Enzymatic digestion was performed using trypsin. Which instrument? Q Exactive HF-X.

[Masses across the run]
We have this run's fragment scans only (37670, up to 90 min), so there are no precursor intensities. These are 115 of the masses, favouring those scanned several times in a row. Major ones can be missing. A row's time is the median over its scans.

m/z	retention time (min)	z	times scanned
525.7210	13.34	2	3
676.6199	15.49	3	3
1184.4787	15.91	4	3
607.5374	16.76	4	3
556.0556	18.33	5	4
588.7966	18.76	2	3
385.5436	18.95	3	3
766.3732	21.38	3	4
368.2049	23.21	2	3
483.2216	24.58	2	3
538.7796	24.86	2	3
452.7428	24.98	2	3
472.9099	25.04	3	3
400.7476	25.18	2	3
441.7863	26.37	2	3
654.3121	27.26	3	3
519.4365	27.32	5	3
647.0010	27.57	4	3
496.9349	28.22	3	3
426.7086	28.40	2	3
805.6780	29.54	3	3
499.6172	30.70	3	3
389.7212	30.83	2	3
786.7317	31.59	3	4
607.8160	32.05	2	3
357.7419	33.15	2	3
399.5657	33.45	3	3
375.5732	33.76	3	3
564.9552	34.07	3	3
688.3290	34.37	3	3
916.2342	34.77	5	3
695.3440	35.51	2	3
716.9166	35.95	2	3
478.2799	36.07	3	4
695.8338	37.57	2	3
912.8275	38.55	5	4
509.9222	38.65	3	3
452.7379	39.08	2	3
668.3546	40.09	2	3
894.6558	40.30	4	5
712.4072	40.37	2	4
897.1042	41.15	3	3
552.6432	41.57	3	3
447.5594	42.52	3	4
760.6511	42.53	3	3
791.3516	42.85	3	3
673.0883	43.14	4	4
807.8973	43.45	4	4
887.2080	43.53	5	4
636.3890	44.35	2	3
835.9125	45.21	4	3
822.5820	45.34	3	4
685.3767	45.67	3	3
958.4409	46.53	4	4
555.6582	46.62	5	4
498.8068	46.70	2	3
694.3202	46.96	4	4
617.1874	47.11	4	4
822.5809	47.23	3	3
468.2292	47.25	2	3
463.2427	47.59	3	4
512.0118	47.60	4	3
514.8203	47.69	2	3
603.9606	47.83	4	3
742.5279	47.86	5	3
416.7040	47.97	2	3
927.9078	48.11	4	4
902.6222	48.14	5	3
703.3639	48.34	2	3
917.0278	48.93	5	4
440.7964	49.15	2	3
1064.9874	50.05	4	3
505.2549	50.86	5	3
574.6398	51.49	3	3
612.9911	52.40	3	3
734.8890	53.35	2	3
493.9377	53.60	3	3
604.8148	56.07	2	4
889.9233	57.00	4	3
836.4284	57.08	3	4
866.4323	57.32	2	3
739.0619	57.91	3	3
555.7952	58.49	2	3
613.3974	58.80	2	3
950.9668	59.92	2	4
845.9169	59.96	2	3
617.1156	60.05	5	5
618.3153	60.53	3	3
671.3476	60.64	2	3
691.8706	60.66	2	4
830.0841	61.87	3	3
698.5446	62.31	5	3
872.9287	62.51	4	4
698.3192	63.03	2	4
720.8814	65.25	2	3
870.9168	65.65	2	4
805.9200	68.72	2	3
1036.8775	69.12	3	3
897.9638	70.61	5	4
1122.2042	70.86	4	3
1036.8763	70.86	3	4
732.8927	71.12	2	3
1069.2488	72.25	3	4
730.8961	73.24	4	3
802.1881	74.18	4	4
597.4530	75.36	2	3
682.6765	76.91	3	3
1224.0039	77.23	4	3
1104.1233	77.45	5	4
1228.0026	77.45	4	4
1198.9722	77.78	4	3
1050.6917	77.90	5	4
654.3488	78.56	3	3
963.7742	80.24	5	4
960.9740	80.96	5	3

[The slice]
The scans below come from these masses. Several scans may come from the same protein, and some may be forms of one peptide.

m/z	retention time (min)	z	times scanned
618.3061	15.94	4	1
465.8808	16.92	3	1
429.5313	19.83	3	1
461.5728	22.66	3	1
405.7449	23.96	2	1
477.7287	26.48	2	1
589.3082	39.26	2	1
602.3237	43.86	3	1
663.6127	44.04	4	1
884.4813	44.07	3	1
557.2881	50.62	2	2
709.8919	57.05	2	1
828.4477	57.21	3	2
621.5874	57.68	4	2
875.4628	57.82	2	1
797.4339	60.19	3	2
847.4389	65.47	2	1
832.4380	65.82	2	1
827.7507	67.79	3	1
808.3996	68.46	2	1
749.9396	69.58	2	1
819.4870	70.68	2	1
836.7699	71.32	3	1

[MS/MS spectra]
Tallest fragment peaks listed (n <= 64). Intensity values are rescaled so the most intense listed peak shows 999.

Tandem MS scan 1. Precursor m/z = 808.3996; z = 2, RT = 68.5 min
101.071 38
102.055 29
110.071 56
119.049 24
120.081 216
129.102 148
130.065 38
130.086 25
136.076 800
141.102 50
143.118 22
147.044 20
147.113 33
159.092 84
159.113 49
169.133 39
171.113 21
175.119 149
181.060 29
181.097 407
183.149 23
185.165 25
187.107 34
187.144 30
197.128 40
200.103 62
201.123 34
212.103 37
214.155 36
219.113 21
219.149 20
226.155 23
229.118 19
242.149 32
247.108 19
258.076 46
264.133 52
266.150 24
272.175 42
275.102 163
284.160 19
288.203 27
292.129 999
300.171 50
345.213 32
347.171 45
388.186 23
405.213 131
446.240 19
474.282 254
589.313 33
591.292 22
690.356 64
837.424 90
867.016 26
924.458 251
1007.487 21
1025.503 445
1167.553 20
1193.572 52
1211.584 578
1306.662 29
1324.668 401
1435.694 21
Potential peptides:
- YQIWTSFTDWLR [almost certain]
Ion assignments: 101.071 Imm-Q, 120.081 Imm-F, 136.076 Imm-Y, 159.092 Imm-W, 175.119 y1, 214.155 internal QI-CO, 242.149 internal QI, 264.133 a2, 272.175 internal IW-CO, 275.102 b2-NH3, 288.203 y2, 292.129 b2, 300.171 internal IW, 388.186 b3-NH3, 405.213 b3, 474.282 y3, 589.313 y4, 591.292 b4, 690.356 y5, 837.424 y6, 924.458 y7, 1007.487 y8-H2O, 1025.503 y8, 1193.572 y9-H2O, 1211.584 y9, 1306.662 y10-H2O, 1324.668 y10, 1435.694 y11-NH3

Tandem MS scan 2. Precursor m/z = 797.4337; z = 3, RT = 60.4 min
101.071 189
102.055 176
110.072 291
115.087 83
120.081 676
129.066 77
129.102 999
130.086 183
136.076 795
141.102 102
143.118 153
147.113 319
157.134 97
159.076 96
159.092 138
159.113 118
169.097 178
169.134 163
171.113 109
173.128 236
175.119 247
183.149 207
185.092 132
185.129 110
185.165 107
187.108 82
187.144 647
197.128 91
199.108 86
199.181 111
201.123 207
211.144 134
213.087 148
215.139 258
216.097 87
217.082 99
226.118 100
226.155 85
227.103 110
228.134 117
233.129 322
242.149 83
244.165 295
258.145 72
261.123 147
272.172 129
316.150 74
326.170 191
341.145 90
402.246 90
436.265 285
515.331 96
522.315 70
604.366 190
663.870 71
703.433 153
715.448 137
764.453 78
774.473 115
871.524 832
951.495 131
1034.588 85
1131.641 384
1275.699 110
Potential peptides:
- TISEVQLSVSAGSPYPAVGSLTVK [highly likely]
Ion assignments: 101.071 Imm-Q, 102.055 Imm-E, 129.102 y1-H2O, 130.086 y1-NH3, 136.076 Imm-Y, 147.113 y1, 187.144 a2, 197.128 b2-H2O, 215.139 b2, 216.097 internal SAG, 228.134 internal AVG, 258.145 internal VSA, 316.150 internal SEV, 436.265 y9 2+, 604.366 y6, 703.433 y7, 774.473 y8, 871.524 y9, 1034.588 y10, 1131.641 y11, 1275.699 y13

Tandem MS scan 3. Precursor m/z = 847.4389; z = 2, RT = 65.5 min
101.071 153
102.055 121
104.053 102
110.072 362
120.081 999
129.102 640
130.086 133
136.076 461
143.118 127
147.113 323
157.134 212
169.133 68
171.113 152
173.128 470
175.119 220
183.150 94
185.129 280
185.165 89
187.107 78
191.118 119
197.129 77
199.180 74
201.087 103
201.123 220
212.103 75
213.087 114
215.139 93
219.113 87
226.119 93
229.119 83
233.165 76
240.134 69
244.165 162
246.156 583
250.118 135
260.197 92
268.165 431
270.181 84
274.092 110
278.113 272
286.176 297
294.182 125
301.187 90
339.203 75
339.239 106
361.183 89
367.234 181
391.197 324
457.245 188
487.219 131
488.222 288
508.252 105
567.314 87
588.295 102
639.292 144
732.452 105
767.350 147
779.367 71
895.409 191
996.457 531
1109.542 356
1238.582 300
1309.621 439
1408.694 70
Potential peptides:
- ALTVAELTQQMFDAR [highly likely]
Ion assignments: 101.071 Imm-Q, 102.055 Imm-E, 104.053 Imm-M, 120.081 Imm-F, 143.118 internal VA-CO, 157.134 a2, 171.113 internal VA, 173.128 internal TV-CO, 175.119 y1, 185.129 b2, 197.129 internal LT-H2O, 201.087 internal AE, 201.123 internal TV, 215.139 internal LT, 246.156 y2, 268.165 b3-H2O, 286.176 b3, 361.183 y3, 367.234 b4-H2O, 508.252 y4, 567.314 b6-H2O, 639.292 y5, 767.350 y6, 895.409 y7, 996.457 y8, 1109.542 y9, 1238.582 y10, 1309.621 y11, 1408.694 y12

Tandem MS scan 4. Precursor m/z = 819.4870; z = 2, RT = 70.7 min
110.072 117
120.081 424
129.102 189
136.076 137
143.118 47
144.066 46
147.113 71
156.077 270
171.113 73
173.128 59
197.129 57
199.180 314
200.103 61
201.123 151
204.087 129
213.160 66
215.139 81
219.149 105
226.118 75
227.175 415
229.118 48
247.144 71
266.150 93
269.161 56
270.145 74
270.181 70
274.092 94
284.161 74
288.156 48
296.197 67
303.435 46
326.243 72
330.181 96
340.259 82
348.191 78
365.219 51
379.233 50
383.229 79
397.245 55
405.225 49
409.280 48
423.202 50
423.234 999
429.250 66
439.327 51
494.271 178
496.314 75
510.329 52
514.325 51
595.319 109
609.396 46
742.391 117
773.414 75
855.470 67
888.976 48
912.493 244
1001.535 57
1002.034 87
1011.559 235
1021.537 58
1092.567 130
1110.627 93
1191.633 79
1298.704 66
Potential peptides:
- LLLSTVVGLFTAPGLH [almost certain]
Ion assignments: 110.072 Imm-H, 120.081 Imm-F, 143.118 internal GL-CO, 156.077 y1, 171.113 internal GL, 173.128 internal LS-CO, 199.180 a2, 201.123 internal LS, 226.118 internal APG, 227.175 b2, 269.161 y2, 270.145 internal TAP, 270.181 internal VGL, 288.156 internal STV, 340.259 b3, 405.225 y4-H2O, 409.280 b4-H2O, 423.234 y4, 494.271 y5, 510.329 b5-H2O, 595.319 y6, 609.396 b6-H2O, 742.391 y7, 855.470 y8, 912.493 y9, 1011.559 y10, 1110.627 y11, 1298.704 y13

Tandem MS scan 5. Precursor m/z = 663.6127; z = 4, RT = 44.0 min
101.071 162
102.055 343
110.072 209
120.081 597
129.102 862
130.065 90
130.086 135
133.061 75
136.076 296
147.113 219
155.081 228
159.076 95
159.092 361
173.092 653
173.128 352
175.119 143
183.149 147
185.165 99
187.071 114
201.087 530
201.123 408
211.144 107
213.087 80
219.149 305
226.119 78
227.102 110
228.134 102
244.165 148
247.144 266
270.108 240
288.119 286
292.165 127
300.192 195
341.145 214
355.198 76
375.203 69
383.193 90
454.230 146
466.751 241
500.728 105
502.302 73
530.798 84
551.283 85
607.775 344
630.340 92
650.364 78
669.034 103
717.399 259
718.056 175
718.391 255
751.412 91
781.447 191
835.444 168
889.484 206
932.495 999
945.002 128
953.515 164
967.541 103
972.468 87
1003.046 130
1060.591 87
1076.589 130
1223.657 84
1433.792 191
Potential peptides:
- AESLVFVQTDKPIYKPGQTVQFR [almost certain]
Ion assignments: 101.071 Imm-Q, 102.055 Imm-E, 120.081 Imm-F, 136.076 Imm-Y, 155.081 internal PG, 173.092 a2, 173.128 internal SL-CO, 175.119 y1, 183.149 internal PI-CO, 201.087 b2, 201.123 internal SL, 211.144 internal PI, 219.149 internal VF-CO, 228.134 internal VQ, 247.144 internal VF, 270.108 b3-H2O, 288.119 b3, 292.165 internal YK, 300.192 internal SLV, 375.203 internal FVQ, 383.193 b4-H2O, 466.751 y8 2+, 502.302 internal KPIY, 530.798 y9 2+, 650.364 y5, 669.034 y17 3+, 717.399 y12 2+, 718.056 y18 3+, 718.391 y18 3+ 13C, 781.447 y13 2+, 835.444 y7, 889.484 y15 2+, 932.495 y8, 945.002 y16-NH3 2+, 953.515 y16 2+, 1003.046 y17 2+, 1060.591 y9, 1076.589 y18 2+, 1223.657 y10, 1433.792 y12

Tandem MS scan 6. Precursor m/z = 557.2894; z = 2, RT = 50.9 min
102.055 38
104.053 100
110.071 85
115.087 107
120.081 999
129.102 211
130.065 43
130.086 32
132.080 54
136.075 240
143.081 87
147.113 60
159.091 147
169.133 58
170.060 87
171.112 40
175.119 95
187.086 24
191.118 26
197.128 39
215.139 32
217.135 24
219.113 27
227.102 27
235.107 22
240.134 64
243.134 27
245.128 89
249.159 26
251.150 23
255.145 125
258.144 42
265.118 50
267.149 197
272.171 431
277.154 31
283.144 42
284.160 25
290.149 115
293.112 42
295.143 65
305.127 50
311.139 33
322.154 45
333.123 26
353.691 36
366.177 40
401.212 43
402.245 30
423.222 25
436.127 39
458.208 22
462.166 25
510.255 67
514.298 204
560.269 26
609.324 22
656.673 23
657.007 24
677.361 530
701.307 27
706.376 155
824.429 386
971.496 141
Potential peptides:
- AAFFYLEPR [almost certain]
Ion assignments: 102.055 Imm-E, 115.087 a2, 120.081 Imm-F, 136.075 Imm-Y, 143.081 b2, 175.119 y1, 191.118 internal AF-CO, 215.139 internal LE-CO, 219.113 internal AF, 227.102 internal EP, 243.134 internal LE, 249.159 internal YL-CO, 255.145 y2-NH3, 267.149 internal FF-CO, 272.171 y2, 277.154 internal YL, 283.144 internal FY-CO, 290.149 b3, 295.143 internal FF, 311.139 internal FY, 401.212 y3, 458.208 internal FFY, 514.298 y4, 677.361 y5, 824.429 y6, 971.496 y7

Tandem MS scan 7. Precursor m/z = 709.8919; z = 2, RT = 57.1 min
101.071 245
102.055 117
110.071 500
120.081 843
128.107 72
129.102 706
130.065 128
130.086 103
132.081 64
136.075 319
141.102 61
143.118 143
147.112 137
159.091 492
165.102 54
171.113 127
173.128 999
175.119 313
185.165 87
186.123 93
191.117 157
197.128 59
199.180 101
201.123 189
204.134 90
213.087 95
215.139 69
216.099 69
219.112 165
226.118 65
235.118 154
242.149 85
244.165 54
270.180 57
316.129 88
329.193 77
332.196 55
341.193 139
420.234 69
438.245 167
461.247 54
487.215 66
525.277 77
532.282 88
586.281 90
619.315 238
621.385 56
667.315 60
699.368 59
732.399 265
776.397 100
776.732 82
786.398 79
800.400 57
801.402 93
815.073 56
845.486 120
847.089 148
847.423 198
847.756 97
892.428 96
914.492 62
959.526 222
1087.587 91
Potential peptides:
- AFLQNLLSASQAR [almost certain]
Ion assignments: 101.071 Imm-Q, 120.081 Imm-F, 175.119 y1, 191.117 a2, 219.112 b2, 332.196 b3, 461.247 y4, 532.282 y5, 619.315 y6, 732.399 y7, 845.486 y8, 959.526 y9, 1087.587 y10

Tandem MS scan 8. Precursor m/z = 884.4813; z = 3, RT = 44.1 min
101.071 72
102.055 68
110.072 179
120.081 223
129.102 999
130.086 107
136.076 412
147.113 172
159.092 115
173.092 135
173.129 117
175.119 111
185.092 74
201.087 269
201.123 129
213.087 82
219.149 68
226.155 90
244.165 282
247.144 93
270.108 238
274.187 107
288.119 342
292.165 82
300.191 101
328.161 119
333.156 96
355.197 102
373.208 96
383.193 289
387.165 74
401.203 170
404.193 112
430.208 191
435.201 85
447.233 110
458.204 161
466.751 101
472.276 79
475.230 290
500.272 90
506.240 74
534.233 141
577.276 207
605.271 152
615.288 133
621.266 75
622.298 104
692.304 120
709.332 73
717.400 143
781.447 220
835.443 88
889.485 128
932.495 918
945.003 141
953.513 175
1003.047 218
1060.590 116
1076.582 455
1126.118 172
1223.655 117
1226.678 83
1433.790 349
The same neutral mass as scan 5, at another charge and at about the same time. Shared peaks include scan 5's y10, y12, y12 2+, y13 2+, y15 2+, y16 2+, y17 2+ and y18 2+.
Potential peptides:
- AESLVFVQTDKPIYKPGQTVQFR [almost certain]
Ion assignments: 101.071 Imm-Q, 102.055 Imm-E, 120.081 Imm-F, 136.076 Imm-Y, 173.092 a2, 173.129 internal SL-CO, 175.119 y1, 201.087 b2, 201.123 internal SL, 219.149 internal VF-CO, 226.155 internal KP, 247.144 internal VF, 270.108 b3-H2O, 288.119 b3, 292.165 internal YK, 300.191 internal SLV, 373.208 a4, 383.193 b4-H2O, 401.203 b4, 466.751 y8 2+, 472.276 a5, 500.272 b5, 717.400 y12 2+, 781.447 y13 2+, 835.443 y7, 889.485 y15 2+, 932.495 y8, 945.003 y16-NH3 2+, 953.513 y16 2+, 1003.047 y17 2+, 1060.590 y9, 1076.582 y18 2+, 1126.118 y19 2+, 1223.655 y10, 1433.790 y12

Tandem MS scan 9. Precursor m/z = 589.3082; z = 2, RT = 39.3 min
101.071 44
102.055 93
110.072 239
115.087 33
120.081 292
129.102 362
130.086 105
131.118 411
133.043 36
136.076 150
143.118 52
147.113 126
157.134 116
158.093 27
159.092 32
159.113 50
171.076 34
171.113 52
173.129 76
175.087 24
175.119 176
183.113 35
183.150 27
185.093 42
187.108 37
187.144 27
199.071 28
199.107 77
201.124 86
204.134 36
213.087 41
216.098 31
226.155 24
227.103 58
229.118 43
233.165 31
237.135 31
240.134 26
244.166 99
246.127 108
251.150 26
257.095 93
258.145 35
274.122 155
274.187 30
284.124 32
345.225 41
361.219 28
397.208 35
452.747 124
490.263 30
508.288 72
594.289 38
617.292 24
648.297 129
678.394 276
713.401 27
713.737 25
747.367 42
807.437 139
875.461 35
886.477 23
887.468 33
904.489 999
Potential peptides:
- LC[Carbamidomethyl]PEGLYGIR [almost certain]
Ion assignments: 102.055 Imm-E, 133.043 Imm-C(cam), 136.076 Imm-Y, 158.093 y1-NH3, 175.119 y1, 246.127 a2, 274.122 b2, 284.124 internal PEG, 345.225 y3, 397.208 internal PEGL, 452.747 y8 2+, 508.288 y4, 617.292 internal PEGLYG, 678.394 y6, 807.437 y7, 886.477 y8-H2O, 887.468 y8-NH3, 904.489 y8

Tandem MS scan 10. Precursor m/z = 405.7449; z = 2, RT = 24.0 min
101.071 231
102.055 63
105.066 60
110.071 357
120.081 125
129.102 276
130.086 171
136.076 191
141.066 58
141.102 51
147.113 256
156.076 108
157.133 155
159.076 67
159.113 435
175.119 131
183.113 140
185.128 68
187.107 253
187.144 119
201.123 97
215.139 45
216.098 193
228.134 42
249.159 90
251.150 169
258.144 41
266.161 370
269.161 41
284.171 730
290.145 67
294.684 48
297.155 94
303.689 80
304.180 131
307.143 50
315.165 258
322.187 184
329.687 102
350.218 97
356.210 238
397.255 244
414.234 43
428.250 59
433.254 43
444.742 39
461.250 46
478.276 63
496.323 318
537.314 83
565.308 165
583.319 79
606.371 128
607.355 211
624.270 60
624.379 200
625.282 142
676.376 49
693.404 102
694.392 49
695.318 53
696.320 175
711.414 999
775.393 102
Potential peptides:
- VSQVIHK [almost certain]
Ion assignments: 101.071 Imm-Q, 110.071 Imm-H, 129.102 y1-H2O, 130.086 y1-NH3, 147.113 y1, 159.113 a2, 187.107 b2, 216.098 internal SQ, 228.134 internal QV, 251.150 internal IH, 266.161 y2-H2O, 284.171 y2, 297.155 b3-H2O, 304.180 y5-NH3 2+, 315.165 b3, 350.218 internal VIH, 356.210 y6 2+, 397.255 y3, 414.234 b4, 428.250 internal SQVI, 478.276 internal QVIH, 496.323 y4, 607.355 y5-NH3, 624.379 y5, 693.404 y6-H2O, 694.392 y6-NH3, 711.414 y6

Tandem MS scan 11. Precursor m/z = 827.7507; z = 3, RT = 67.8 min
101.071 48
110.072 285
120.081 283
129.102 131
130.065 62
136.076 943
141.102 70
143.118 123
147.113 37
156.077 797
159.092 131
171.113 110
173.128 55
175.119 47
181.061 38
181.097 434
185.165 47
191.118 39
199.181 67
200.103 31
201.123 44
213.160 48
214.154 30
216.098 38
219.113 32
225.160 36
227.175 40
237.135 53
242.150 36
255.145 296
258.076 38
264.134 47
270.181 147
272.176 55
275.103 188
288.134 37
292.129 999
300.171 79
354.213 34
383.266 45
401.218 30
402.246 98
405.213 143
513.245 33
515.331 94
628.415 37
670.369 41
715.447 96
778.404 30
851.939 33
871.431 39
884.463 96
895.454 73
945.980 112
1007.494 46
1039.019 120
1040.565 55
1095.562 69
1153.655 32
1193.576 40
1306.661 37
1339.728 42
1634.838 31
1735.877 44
Compared with scan 1, this peptide measures about 865.45 Da heavier. Shared peaks include that scan's b2 and b3. Moved by the same mass: that scan's y1 to 1040.565 (y9 here), y2 to 1153.655 (y10 here), y3 to 1339.728 (y11 here).
Potential peptides:
- YQIWTSFTDWLRPGFQTVVH [almost certain]
Ion assignments: 101.071 Imm-Q, 110.072 Imm-H, 120.081 Imm-F, 136.076 Imm-Y, 156.077 y1, 159.092 Imm-W, 173.128 internal TV-CO, 201.123 internal TV, 214.154 internal QI-CO, 237.135 y2-H2O, 242.150 internal QI, 255.145 y2, 264.134 a2, 272.176 internal IW-CO, 275.103 b2-NH3, 288.134 internal WT, 292.129 b2, 300.171 internal IW, 354.213 y3, 401.218 internal IWT, 405.213 b3, 670.369 y11 2+, 778.404 y13 2+, 851.939 y14 2+, 884.463 y8, 895.454 y15 2+, 945.980 y16 2+, 1039.019 y17 2+, 1040.565 y9, 1095.562 y18 2+, 1153.655 y10, 1339.728 y11

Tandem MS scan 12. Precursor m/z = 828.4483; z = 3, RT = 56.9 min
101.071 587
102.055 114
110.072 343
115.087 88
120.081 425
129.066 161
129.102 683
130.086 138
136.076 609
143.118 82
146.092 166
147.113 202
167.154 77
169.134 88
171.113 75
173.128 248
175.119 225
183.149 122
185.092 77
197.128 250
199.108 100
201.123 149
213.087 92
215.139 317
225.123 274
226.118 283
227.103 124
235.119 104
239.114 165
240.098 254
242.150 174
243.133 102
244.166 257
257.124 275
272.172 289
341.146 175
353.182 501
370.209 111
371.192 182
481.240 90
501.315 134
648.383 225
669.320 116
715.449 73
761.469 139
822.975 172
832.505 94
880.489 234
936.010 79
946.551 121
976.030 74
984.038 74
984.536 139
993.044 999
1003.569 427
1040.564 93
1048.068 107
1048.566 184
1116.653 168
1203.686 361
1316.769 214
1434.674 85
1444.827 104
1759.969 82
Potential peptides:
- ELQQPQDSLQLSLGNALFTKPR [almost certain]
Ion assignments: 101.071 Imm-Q, 102.055 a1, 120.081 Imm-F, 143.118 internal LG-CO, 171.113 internal LG, 173.128 internal SL-CO, 175.119 y1, 201.123 internal SL, 215.139 a2, 225.123 b2-H2O, 226.118 internal QP, 242.150 internal LQ, 243.133 b2, 257.124 internal QQ, 272.172 y2, 341.146 internal PQD, 353.182 b3-H2O, 370.209 internal LQQ, 371.192 b3, 481.240 b4-H2O, 501.315 y4, 648.383 y5, 669.320 internal PQDSLQ, 761.469 y6, 822.975 y15 2+, 832.505 y7, 880.489 y16 2+, 936.010 y17-NH3 2+, 946.551 y8, 984.038 y18-H2O 2+, 984.536 y18-NH3 2+, 993.044 y18 2+, 1003.569 y9, 1048.068 y19-H2O 2+, 1048.566 y19-NH3 2+, 1116.653 y10, 1203.686 y11, 1316.769 y12, 1444.827 y13, 1759.969 y16

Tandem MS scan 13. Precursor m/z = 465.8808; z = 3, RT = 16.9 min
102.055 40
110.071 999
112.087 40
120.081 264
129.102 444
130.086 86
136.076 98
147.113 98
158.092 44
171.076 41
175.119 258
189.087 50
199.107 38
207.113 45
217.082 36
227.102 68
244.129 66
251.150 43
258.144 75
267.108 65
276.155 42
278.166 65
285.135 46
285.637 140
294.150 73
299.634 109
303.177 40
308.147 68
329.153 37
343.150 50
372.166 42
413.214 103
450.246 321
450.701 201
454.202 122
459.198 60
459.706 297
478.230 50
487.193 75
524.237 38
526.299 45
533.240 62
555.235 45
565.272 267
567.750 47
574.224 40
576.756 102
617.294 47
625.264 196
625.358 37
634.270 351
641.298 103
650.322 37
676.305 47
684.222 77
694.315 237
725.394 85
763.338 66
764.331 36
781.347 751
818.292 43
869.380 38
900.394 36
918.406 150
Potential peptides:
- KDSFHSEDFQR [almost certain]
Ion assignments: 102.055 Imm-E, 110.071 Imm-H, 112.087 Imm-R-NH3, 120.081 Imm-F, 158.092 y1-NH3, 175.119 y1, 189.087 internal SE-CO, 217.082 internal SE, 227.102 b2-NH3, 244.129 b2, 285.135 internal FH, 299.634 b5-NH3 2+, 303.177 y2, 308.147 b5 2+, 343.150 b6-NH3 2+, 372.166 internal SFH, 450.246 y3, 450.701 y7-H2O 2+, 459.198 internal SFHS, 459.706 y7 2+, 478.230 b4, 487.193 internal DSFH, 524.237 y8-H2O 2+, 533.240 y8 2+, 565.272 y4, 567.750 y9-H2O 2+, 576.756 y9 2+, 625.264 y10-H2O 2+, 634.270 y10 2+, 676.305 y5-H2O, 694.315 y5, 763.338 y6-H2O, 781.347 y6, 900.394 y7-H2O, 918.406 y7

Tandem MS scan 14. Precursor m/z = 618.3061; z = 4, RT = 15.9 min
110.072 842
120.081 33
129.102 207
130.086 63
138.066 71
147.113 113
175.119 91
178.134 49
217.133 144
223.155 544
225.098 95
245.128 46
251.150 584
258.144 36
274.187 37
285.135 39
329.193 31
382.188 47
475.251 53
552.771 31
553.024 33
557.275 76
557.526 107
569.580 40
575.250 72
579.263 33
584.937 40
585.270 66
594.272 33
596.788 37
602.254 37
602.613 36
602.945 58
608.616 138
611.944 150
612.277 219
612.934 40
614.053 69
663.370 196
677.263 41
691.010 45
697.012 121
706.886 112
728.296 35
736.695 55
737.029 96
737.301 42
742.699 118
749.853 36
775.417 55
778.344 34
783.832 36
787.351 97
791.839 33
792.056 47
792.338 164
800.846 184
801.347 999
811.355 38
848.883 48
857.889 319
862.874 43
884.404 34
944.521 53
Potential peptides:
- PFHSGEHEHSPAGRPPFKPSGSK [highly likely]
Ion assignments: 110.072 Imm-H, 120.081 Imm-F, 129.102 y1-H2O, 130.086 y1-NH3, 147.113 y1, 217.133 a2, 245.128 b2, 382.188 b3, 475.251 y5, 557.275 y21 4+, 557.526 y21 4+ 13C, 614.053 p-NH3 4+, 663.370 y13 2+, 697.012 y20 3+, 706.886 y14 2+, 742.699 y21 3+, 775.417 y15 2+, 792.338 b7, 944.521 y9

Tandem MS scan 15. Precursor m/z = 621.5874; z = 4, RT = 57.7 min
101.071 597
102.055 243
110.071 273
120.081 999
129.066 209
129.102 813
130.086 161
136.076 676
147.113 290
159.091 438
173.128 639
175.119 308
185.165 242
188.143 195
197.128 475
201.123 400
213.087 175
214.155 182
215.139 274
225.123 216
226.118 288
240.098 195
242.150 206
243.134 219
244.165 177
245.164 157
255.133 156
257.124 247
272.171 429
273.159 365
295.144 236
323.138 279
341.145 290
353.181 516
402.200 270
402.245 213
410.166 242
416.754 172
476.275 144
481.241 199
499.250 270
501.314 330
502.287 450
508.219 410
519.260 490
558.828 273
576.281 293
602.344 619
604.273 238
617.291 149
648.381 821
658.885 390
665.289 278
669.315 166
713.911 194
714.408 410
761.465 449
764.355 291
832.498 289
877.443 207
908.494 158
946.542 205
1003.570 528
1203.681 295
The same neutral mass as scan 12, at another charge. The peaks in common include scan 12's y2, y4, y5, y6, y7, y8, y9 and y11.
Potential peptides:
- ELQQPQDSLQLSLGNALFTKPR [almost certain]
Ion assignments: 101.071 Imm-Q, 102.055 a1, 120.081 Imm-F, 173.128 internal SL-CO, 175.119 y1, 201.123 internal SL, 214.155 internal LQ-CO, 215.139 a2, 225.123 b2-H2O, 226.118 internal QP, 242.150 internal LQ, 243.134 b2, 257.124 internal QQ, 272.171 y2, 341.145 internal PQD, 353.181 b3-H2O, 416.754 y7 2+, 481.241 b4-H2O, 499.250 b4, 501.314 y4, 502.287 y9 2+, 558.828 y10 2+, 602.344 y11 2+, 648.381 y5, 658.885 y12 2+, 669.315 internal PQDSLQ, 713.911 y13-H2O 2+, 714.408 y13-NH3 2+, 761.465 y6, 832.498 y7, 946.542 y8, 1003.570 y9, 1203.681 y11

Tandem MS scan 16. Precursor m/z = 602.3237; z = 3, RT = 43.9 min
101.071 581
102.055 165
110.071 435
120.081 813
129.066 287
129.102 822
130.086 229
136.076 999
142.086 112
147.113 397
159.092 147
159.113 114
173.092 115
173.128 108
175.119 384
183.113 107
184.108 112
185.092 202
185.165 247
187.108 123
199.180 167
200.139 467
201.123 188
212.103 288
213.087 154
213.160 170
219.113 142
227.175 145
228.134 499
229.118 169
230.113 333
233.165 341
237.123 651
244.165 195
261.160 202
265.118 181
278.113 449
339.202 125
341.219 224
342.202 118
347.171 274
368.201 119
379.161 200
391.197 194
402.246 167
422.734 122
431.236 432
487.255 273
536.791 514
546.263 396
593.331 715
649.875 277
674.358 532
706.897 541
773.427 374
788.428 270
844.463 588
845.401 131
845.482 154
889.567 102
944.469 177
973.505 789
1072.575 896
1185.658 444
Potential peptides:
- GATYNIIVEAVKDQQR [almost certain]
Ion assignments: 101.071 a2, 102.055 Imm-E, 129.066 b2, 136.076 Imm-Y, 173.092 internal AT, 175.119 y1, 185.165 internal IV-CO, 199.180 internal II-CO, 200.139 internal NI-CO, 201.123 internal VE-CO, 212.103 b3-H2O, 213.160 internal IV, 227.175 internal II, 228.134 internal NI, 229.118 internal VE, 230.113 b3, 237.123 internal TY-CO, 265.118 internal TY, 278.113 internal YN, 341.219 internal NII, 342.202 internal IVE, 379.161 internal TYN, 391.197 internal YNI, 422.734 y7 2+, 431.236 y3, 487.255 y8 2+, 536.791 y9 2+, 546.263 y4, 593.331 y10 2+, 649.875 y11 2+, 674.358 y5, 706.897 y12 2+, 773.427 y6, 788.428 y13 2+, 844.463 y7, 944.469 b9-NH3, 973.505 y8, 1072.575 y9, 1185.658 y10

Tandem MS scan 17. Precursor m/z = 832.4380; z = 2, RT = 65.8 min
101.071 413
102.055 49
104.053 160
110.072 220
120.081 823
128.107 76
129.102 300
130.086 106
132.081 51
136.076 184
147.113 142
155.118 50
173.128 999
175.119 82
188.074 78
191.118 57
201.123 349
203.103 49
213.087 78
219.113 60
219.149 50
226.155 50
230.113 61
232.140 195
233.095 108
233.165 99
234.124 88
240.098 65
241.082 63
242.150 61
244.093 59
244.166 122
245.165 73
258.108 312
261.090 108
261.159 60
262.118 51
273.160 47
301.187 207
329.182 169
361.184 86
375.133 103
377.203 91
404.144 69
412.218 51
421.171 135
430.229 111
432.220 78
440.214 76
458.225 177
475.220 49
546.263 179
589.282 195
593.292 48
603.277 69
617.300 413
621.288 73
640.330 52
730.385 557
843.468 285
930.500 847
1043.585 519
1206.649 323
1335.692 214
Potential peptides:
- SLQEYLSILANAEGR [almost certain]
Ion assignments: 101.071 Imm-Q, 102.055 Imm-E, 136.076 Imm-Y, 173.128 a2, 175.119 y1, 201.123 b2, 230.113 internal QE-CO, 232.140 y2, 240.098 internal QE-H2O, 242.150 internal LQ, 258.108 internal QE, 301.187 a3, 329.182 b3, 361.184 y3, 421.171 internal QEY, 430.229 a4, 432.220 y4, 440.214 b4-H2O, 458.225 b4, 546.263 y5, 593.292 a5, 603.277 b5-H2O, 617.300 y6, 621.288 b5, 730.385 y7, 843.468 y8, 930.500 y9, 1043.585 y10, 1206.649 y11, 1335.692 y12

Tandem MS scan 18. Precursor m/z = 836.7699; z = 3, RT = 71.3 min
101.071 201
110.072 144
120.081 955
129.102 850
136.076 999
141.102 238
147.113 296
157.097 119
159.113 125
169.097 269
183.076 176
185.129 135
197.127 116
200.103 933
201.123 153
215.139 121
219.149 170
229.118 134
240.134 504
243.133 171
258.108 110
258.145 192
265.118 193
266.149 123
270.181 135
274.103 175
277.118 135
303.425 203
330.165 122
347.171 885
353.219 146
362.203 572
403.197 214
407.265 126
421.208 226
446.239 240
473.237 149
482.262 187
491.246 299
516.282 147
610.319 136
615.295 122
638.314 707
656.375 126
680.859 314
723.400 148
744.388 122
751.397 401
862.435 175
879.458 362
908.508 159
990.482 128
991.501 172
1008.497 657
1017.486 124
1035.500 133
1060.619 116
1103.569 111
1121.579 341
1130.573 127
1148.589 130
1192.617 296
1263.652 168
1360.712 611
Potential peptides:
- GVYTLDLSGELPAALEQIFESQK [almost certain]
Ion assignments: 101.071 Imm-Q, 120.081 Imm-F, 129.102 a2, 136.076 Imm-Y, 141.102 internal PA-CO, 147.113 y1, 157.097 b2, 169.097 internal PA, 185.129 internal AL, 197.127 internal TL-H2O, 201.123 internal LS, 215.139 internal TL, 229.118 internal LD, 240.134 internal PAA, 243.133 internal EL, 258.108 internal EQ, 258.145 y2-NH3, 265.118 internal YT, 274.103 internal SGE, 277.118 internal FE, 330.165 internal TLD, 353.219 internal LPAA, 362.203 y3, 403.197 b4-H2O, 421.208 b4, 473.237 y4-H2O, 482.262 internal PAALE, 491.246 y4, 516.282 b5-H2O, 610.319 internal PAALEQ, 638.314 y5, 680.859 y12 2+, 744.388 b7-H2O, 751.397 y6, 862.435 y7-NH3, 879.458 y7, 990.482 y8-H2O, 1008.497 y8, 1017.486 b10-H2O, 1035.500 b10, 1103.569 y9-H2O, 1121.579 y9, 1130.573 b11-H2O, 1148.589 b11, 1192.617 y10, 1263.652 y11, 1360.712 y12

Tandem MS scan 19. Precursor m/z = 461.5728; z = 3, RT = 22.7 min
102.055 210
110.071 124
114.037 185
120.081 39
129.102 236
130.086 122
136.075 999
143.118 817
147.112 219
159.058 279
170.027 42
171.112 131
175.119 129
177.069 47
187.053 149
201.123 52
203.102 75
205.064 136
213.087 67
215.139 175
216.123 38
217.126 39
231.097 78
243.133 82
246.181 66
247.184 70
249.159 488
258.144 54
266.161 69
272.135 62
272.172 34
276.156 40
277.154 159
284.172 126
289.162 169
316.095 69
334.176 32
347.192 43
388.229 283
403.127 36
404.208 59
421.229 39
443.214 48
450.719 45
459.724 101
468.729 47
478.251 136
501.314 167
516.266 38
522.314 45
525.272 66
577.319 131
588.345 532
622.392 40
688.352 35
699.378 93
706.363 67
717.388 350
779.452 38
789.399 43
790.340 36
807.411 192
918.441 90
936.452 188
Potential peptides:
- GLYLETEVGHHK [almost certain]
Ion assignments: 102.055 Imm-E, 110.071 Imm-H, 129.102 y1-H2O, 130.086 y1-NH3, 136.075 Imm-Y, 143.118 a2, 147.112 y1, 171.112 b2, 203.102 internal ET-CO, 213.087 internal ET-H2O, 215.139 internal LE-CO, 231.097 internal ET, 243.133 internal LE, 249.159 internal LY-CO, 266.161 y2-H2O, 277.154 internal LY, 284.172 y2, 289.162 y5 2+, 334.176 b3, 404.208 y7 2+, 421.229 y3, 459.724 y8-H2O 2+, 468.729 y8 2+, 478.251 y4, 516.266 y9-H2O 2+, 525.272 y9 2+, 577.319 y5, 688.352 y6-H2O, 706.363 y6, 789.399 y7-H2O, 807.411 y7, 918.441 y8-H2O, 936.452 y8

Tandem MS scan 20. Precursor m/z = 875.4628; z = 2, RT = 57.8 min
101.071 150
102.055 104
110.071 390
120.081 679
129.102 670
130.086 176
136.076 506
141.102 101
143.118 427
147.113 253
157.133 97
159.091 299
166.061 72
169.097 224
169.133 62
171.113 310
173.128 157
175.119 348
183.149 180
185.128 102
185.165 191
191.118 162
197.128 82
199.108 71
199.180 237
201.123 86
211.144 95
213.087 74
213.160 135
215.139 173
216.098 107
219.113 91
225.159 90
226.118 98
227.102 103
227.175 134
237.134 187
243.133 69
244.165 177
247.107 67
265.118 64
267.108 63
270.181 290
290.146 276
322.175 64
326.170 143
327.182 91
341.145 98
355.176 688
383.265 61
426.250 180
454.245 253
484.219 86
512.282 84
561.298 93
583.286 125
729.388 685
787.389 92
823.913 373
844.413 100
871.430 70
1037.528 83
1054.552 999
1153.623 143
Potential peptides:
- EIPAWVPLDPAAQNTK [highly likely]
Ion assignments: 101.071 Imm-Q, 102.055 a1, 129.102 y1-H2O, 130.086 y1-NH3, 147.113 y1, 159.091 Imm-W, 215.139 a2, 243.133 b2, 322.175 b3-H2O, 326.170 internal PLD, 355.176 internal PAW, 454.245 internal PAWV, 561.298 y5, 583.286 internal PAAQNT, 729.388 y7, 844.413 y8, 1037.528 y10-NH3, 1054.552 y10, 1153.623 y11

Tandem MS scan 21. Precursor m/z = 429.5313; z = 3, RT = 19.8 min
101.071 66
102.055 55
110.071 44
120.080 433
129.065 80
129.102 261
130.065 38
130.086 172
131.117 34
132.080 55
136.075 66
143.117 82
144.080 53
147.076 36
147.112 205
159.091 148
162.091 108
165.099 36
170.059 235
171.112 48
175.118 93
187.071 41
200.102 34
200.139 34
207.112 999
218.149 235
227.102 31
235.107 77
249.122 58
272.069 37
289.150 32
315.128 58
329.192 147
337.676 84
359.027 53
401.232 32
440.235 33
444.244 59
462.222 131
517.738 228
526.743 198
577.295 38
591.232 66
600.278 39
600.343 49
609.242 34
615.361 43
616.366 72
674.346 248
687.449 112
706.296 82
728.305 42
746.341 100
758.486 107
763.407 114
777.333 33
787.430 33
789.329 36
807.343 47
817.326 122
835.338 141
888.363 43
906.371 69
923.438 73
Potential peptides:
- SFEC[Carbamidomethyl]YRPEAK [almost certain]
Ion assignments: 102.055 Imm-E, 120.080 Imm-F, 129.102 y1-H2O, 130.086 y1-NH3, 136.075 Imm-Y, 147.112 y1, 200.139 y2-H2O, 207.112 a2, 218.149 y2, 227.102 internal PE, 235.107 b2, 444.244 y4, 462.222 y7 2+, 517.738 y8-H2O 2+, 526.743 y8 2+, 600.278 y9 2+, 600.343 y5, 609.242 internal EC[Carbamidomethyl]YR, 763.407 y6, 923.438 y7

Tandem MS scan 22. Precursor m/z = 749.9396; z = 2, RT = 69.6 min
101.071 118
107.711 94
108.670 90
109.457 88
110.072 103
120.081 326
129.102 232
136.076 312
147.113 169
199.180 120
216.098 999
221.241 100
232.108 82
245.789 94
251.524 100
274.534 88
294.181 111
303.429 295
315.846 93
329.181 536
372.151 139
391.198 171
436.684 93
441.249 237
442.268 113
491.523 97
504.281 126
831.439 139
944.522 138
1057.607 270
Potential peptides:
- TNLILLNYIFFK [almost certain]
Ion assignments: 120.081 Imm-F, 129.102 y1-H2O, 136.076 Imm-Y, 147.113 y1, 216.098 b2, 294.181 y2, 329.181 b3, 391.198 internal LNY, 441.249 y3, 442.268 b4, 504.281 internal LLNY, 831.439 y6, 944.522 y7, 1057.607 y8

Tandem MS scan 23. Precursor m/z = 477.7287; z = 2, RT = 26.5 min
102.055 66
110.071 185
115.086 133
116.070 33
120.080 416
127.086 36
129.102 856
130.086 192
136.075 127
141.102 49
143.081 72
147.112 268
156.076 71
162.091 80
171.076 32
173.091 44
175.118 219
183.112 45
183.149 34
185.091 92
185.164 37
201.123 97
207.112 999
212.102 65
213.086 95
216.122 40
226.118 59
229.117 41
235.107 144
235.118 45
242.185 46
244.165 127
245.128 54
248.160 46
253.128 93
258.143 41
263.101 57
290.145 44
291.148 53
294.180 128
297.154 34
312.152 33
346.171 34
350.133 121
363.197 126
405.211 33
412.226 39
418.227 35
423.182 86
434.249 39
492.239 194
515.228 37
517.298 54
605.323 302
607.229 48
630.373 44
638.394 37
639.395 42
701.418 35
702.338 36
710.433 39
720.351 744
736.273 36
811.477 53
Potential peptides:
- SFDLESTR [almost certain]
Ion assignments: 102.055 Imm-E, 120.080 Imm-F, 175.118 y1, 201.123 internal DL-CO, 207.112 a2, 229.117 internal DL, 235.107 b2, 263.101 internal FD, 346.171 y3-NH3, 350.133 b3, 363.197 y3, 492.239 y4, 605.323 y5, 702.338 y6-H2O, 720.351 y6

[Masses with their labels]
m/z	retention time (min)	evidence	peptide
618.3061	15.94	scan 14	PFHSGEHEHSPAGRPPFKPSGSK
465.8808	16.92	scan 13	KDSFHSEDFQR
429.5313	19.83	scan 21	SFEC[Carbamidomethyl]YRPEAK
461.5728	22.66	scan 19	GLYLETEVGHHK
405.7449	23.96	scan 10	VSQVIHK
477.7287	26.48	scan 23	SFDLESTR
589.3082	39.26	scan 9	LC[Carbamidomethyl]PEGLYGIR
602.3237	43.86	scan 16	GATYNIIVEAVKDQQR
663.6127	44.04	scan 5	AESLVFVQTDKPIYKPGQTVQFR
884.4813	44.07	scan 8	AESLVFVQTDKPIYKPGQTVQFR
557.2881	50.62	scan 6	AAFFYLEPR
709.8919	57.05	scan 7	AFLQNLLSASQAR
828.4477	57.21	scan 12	ELQQPQDSLQLSLGNALFTKPR
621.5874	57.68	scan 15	ELQQPQDSLQLSLGNALFTKPR
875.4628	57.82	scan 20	EIPAWVPLDPAAQNTK
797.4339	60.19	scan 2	TISEVQLSVSAGSPYPAVGSLTVK
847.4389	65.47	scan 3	ALTVAELTQQMFDAR
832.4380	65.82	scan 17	SLQEYLSILANAEGR
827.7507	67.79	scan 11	YQIWTSFTDWLRPGFQTVVH
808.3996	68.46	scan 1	YQIWTSFTDWLR
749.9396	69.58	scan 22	TNLILLNYIFFK
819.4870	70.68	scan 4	LLLSTVVGLFTAPGLH
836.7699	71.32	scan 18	GVYTLDLSGELPAALEQIFESQK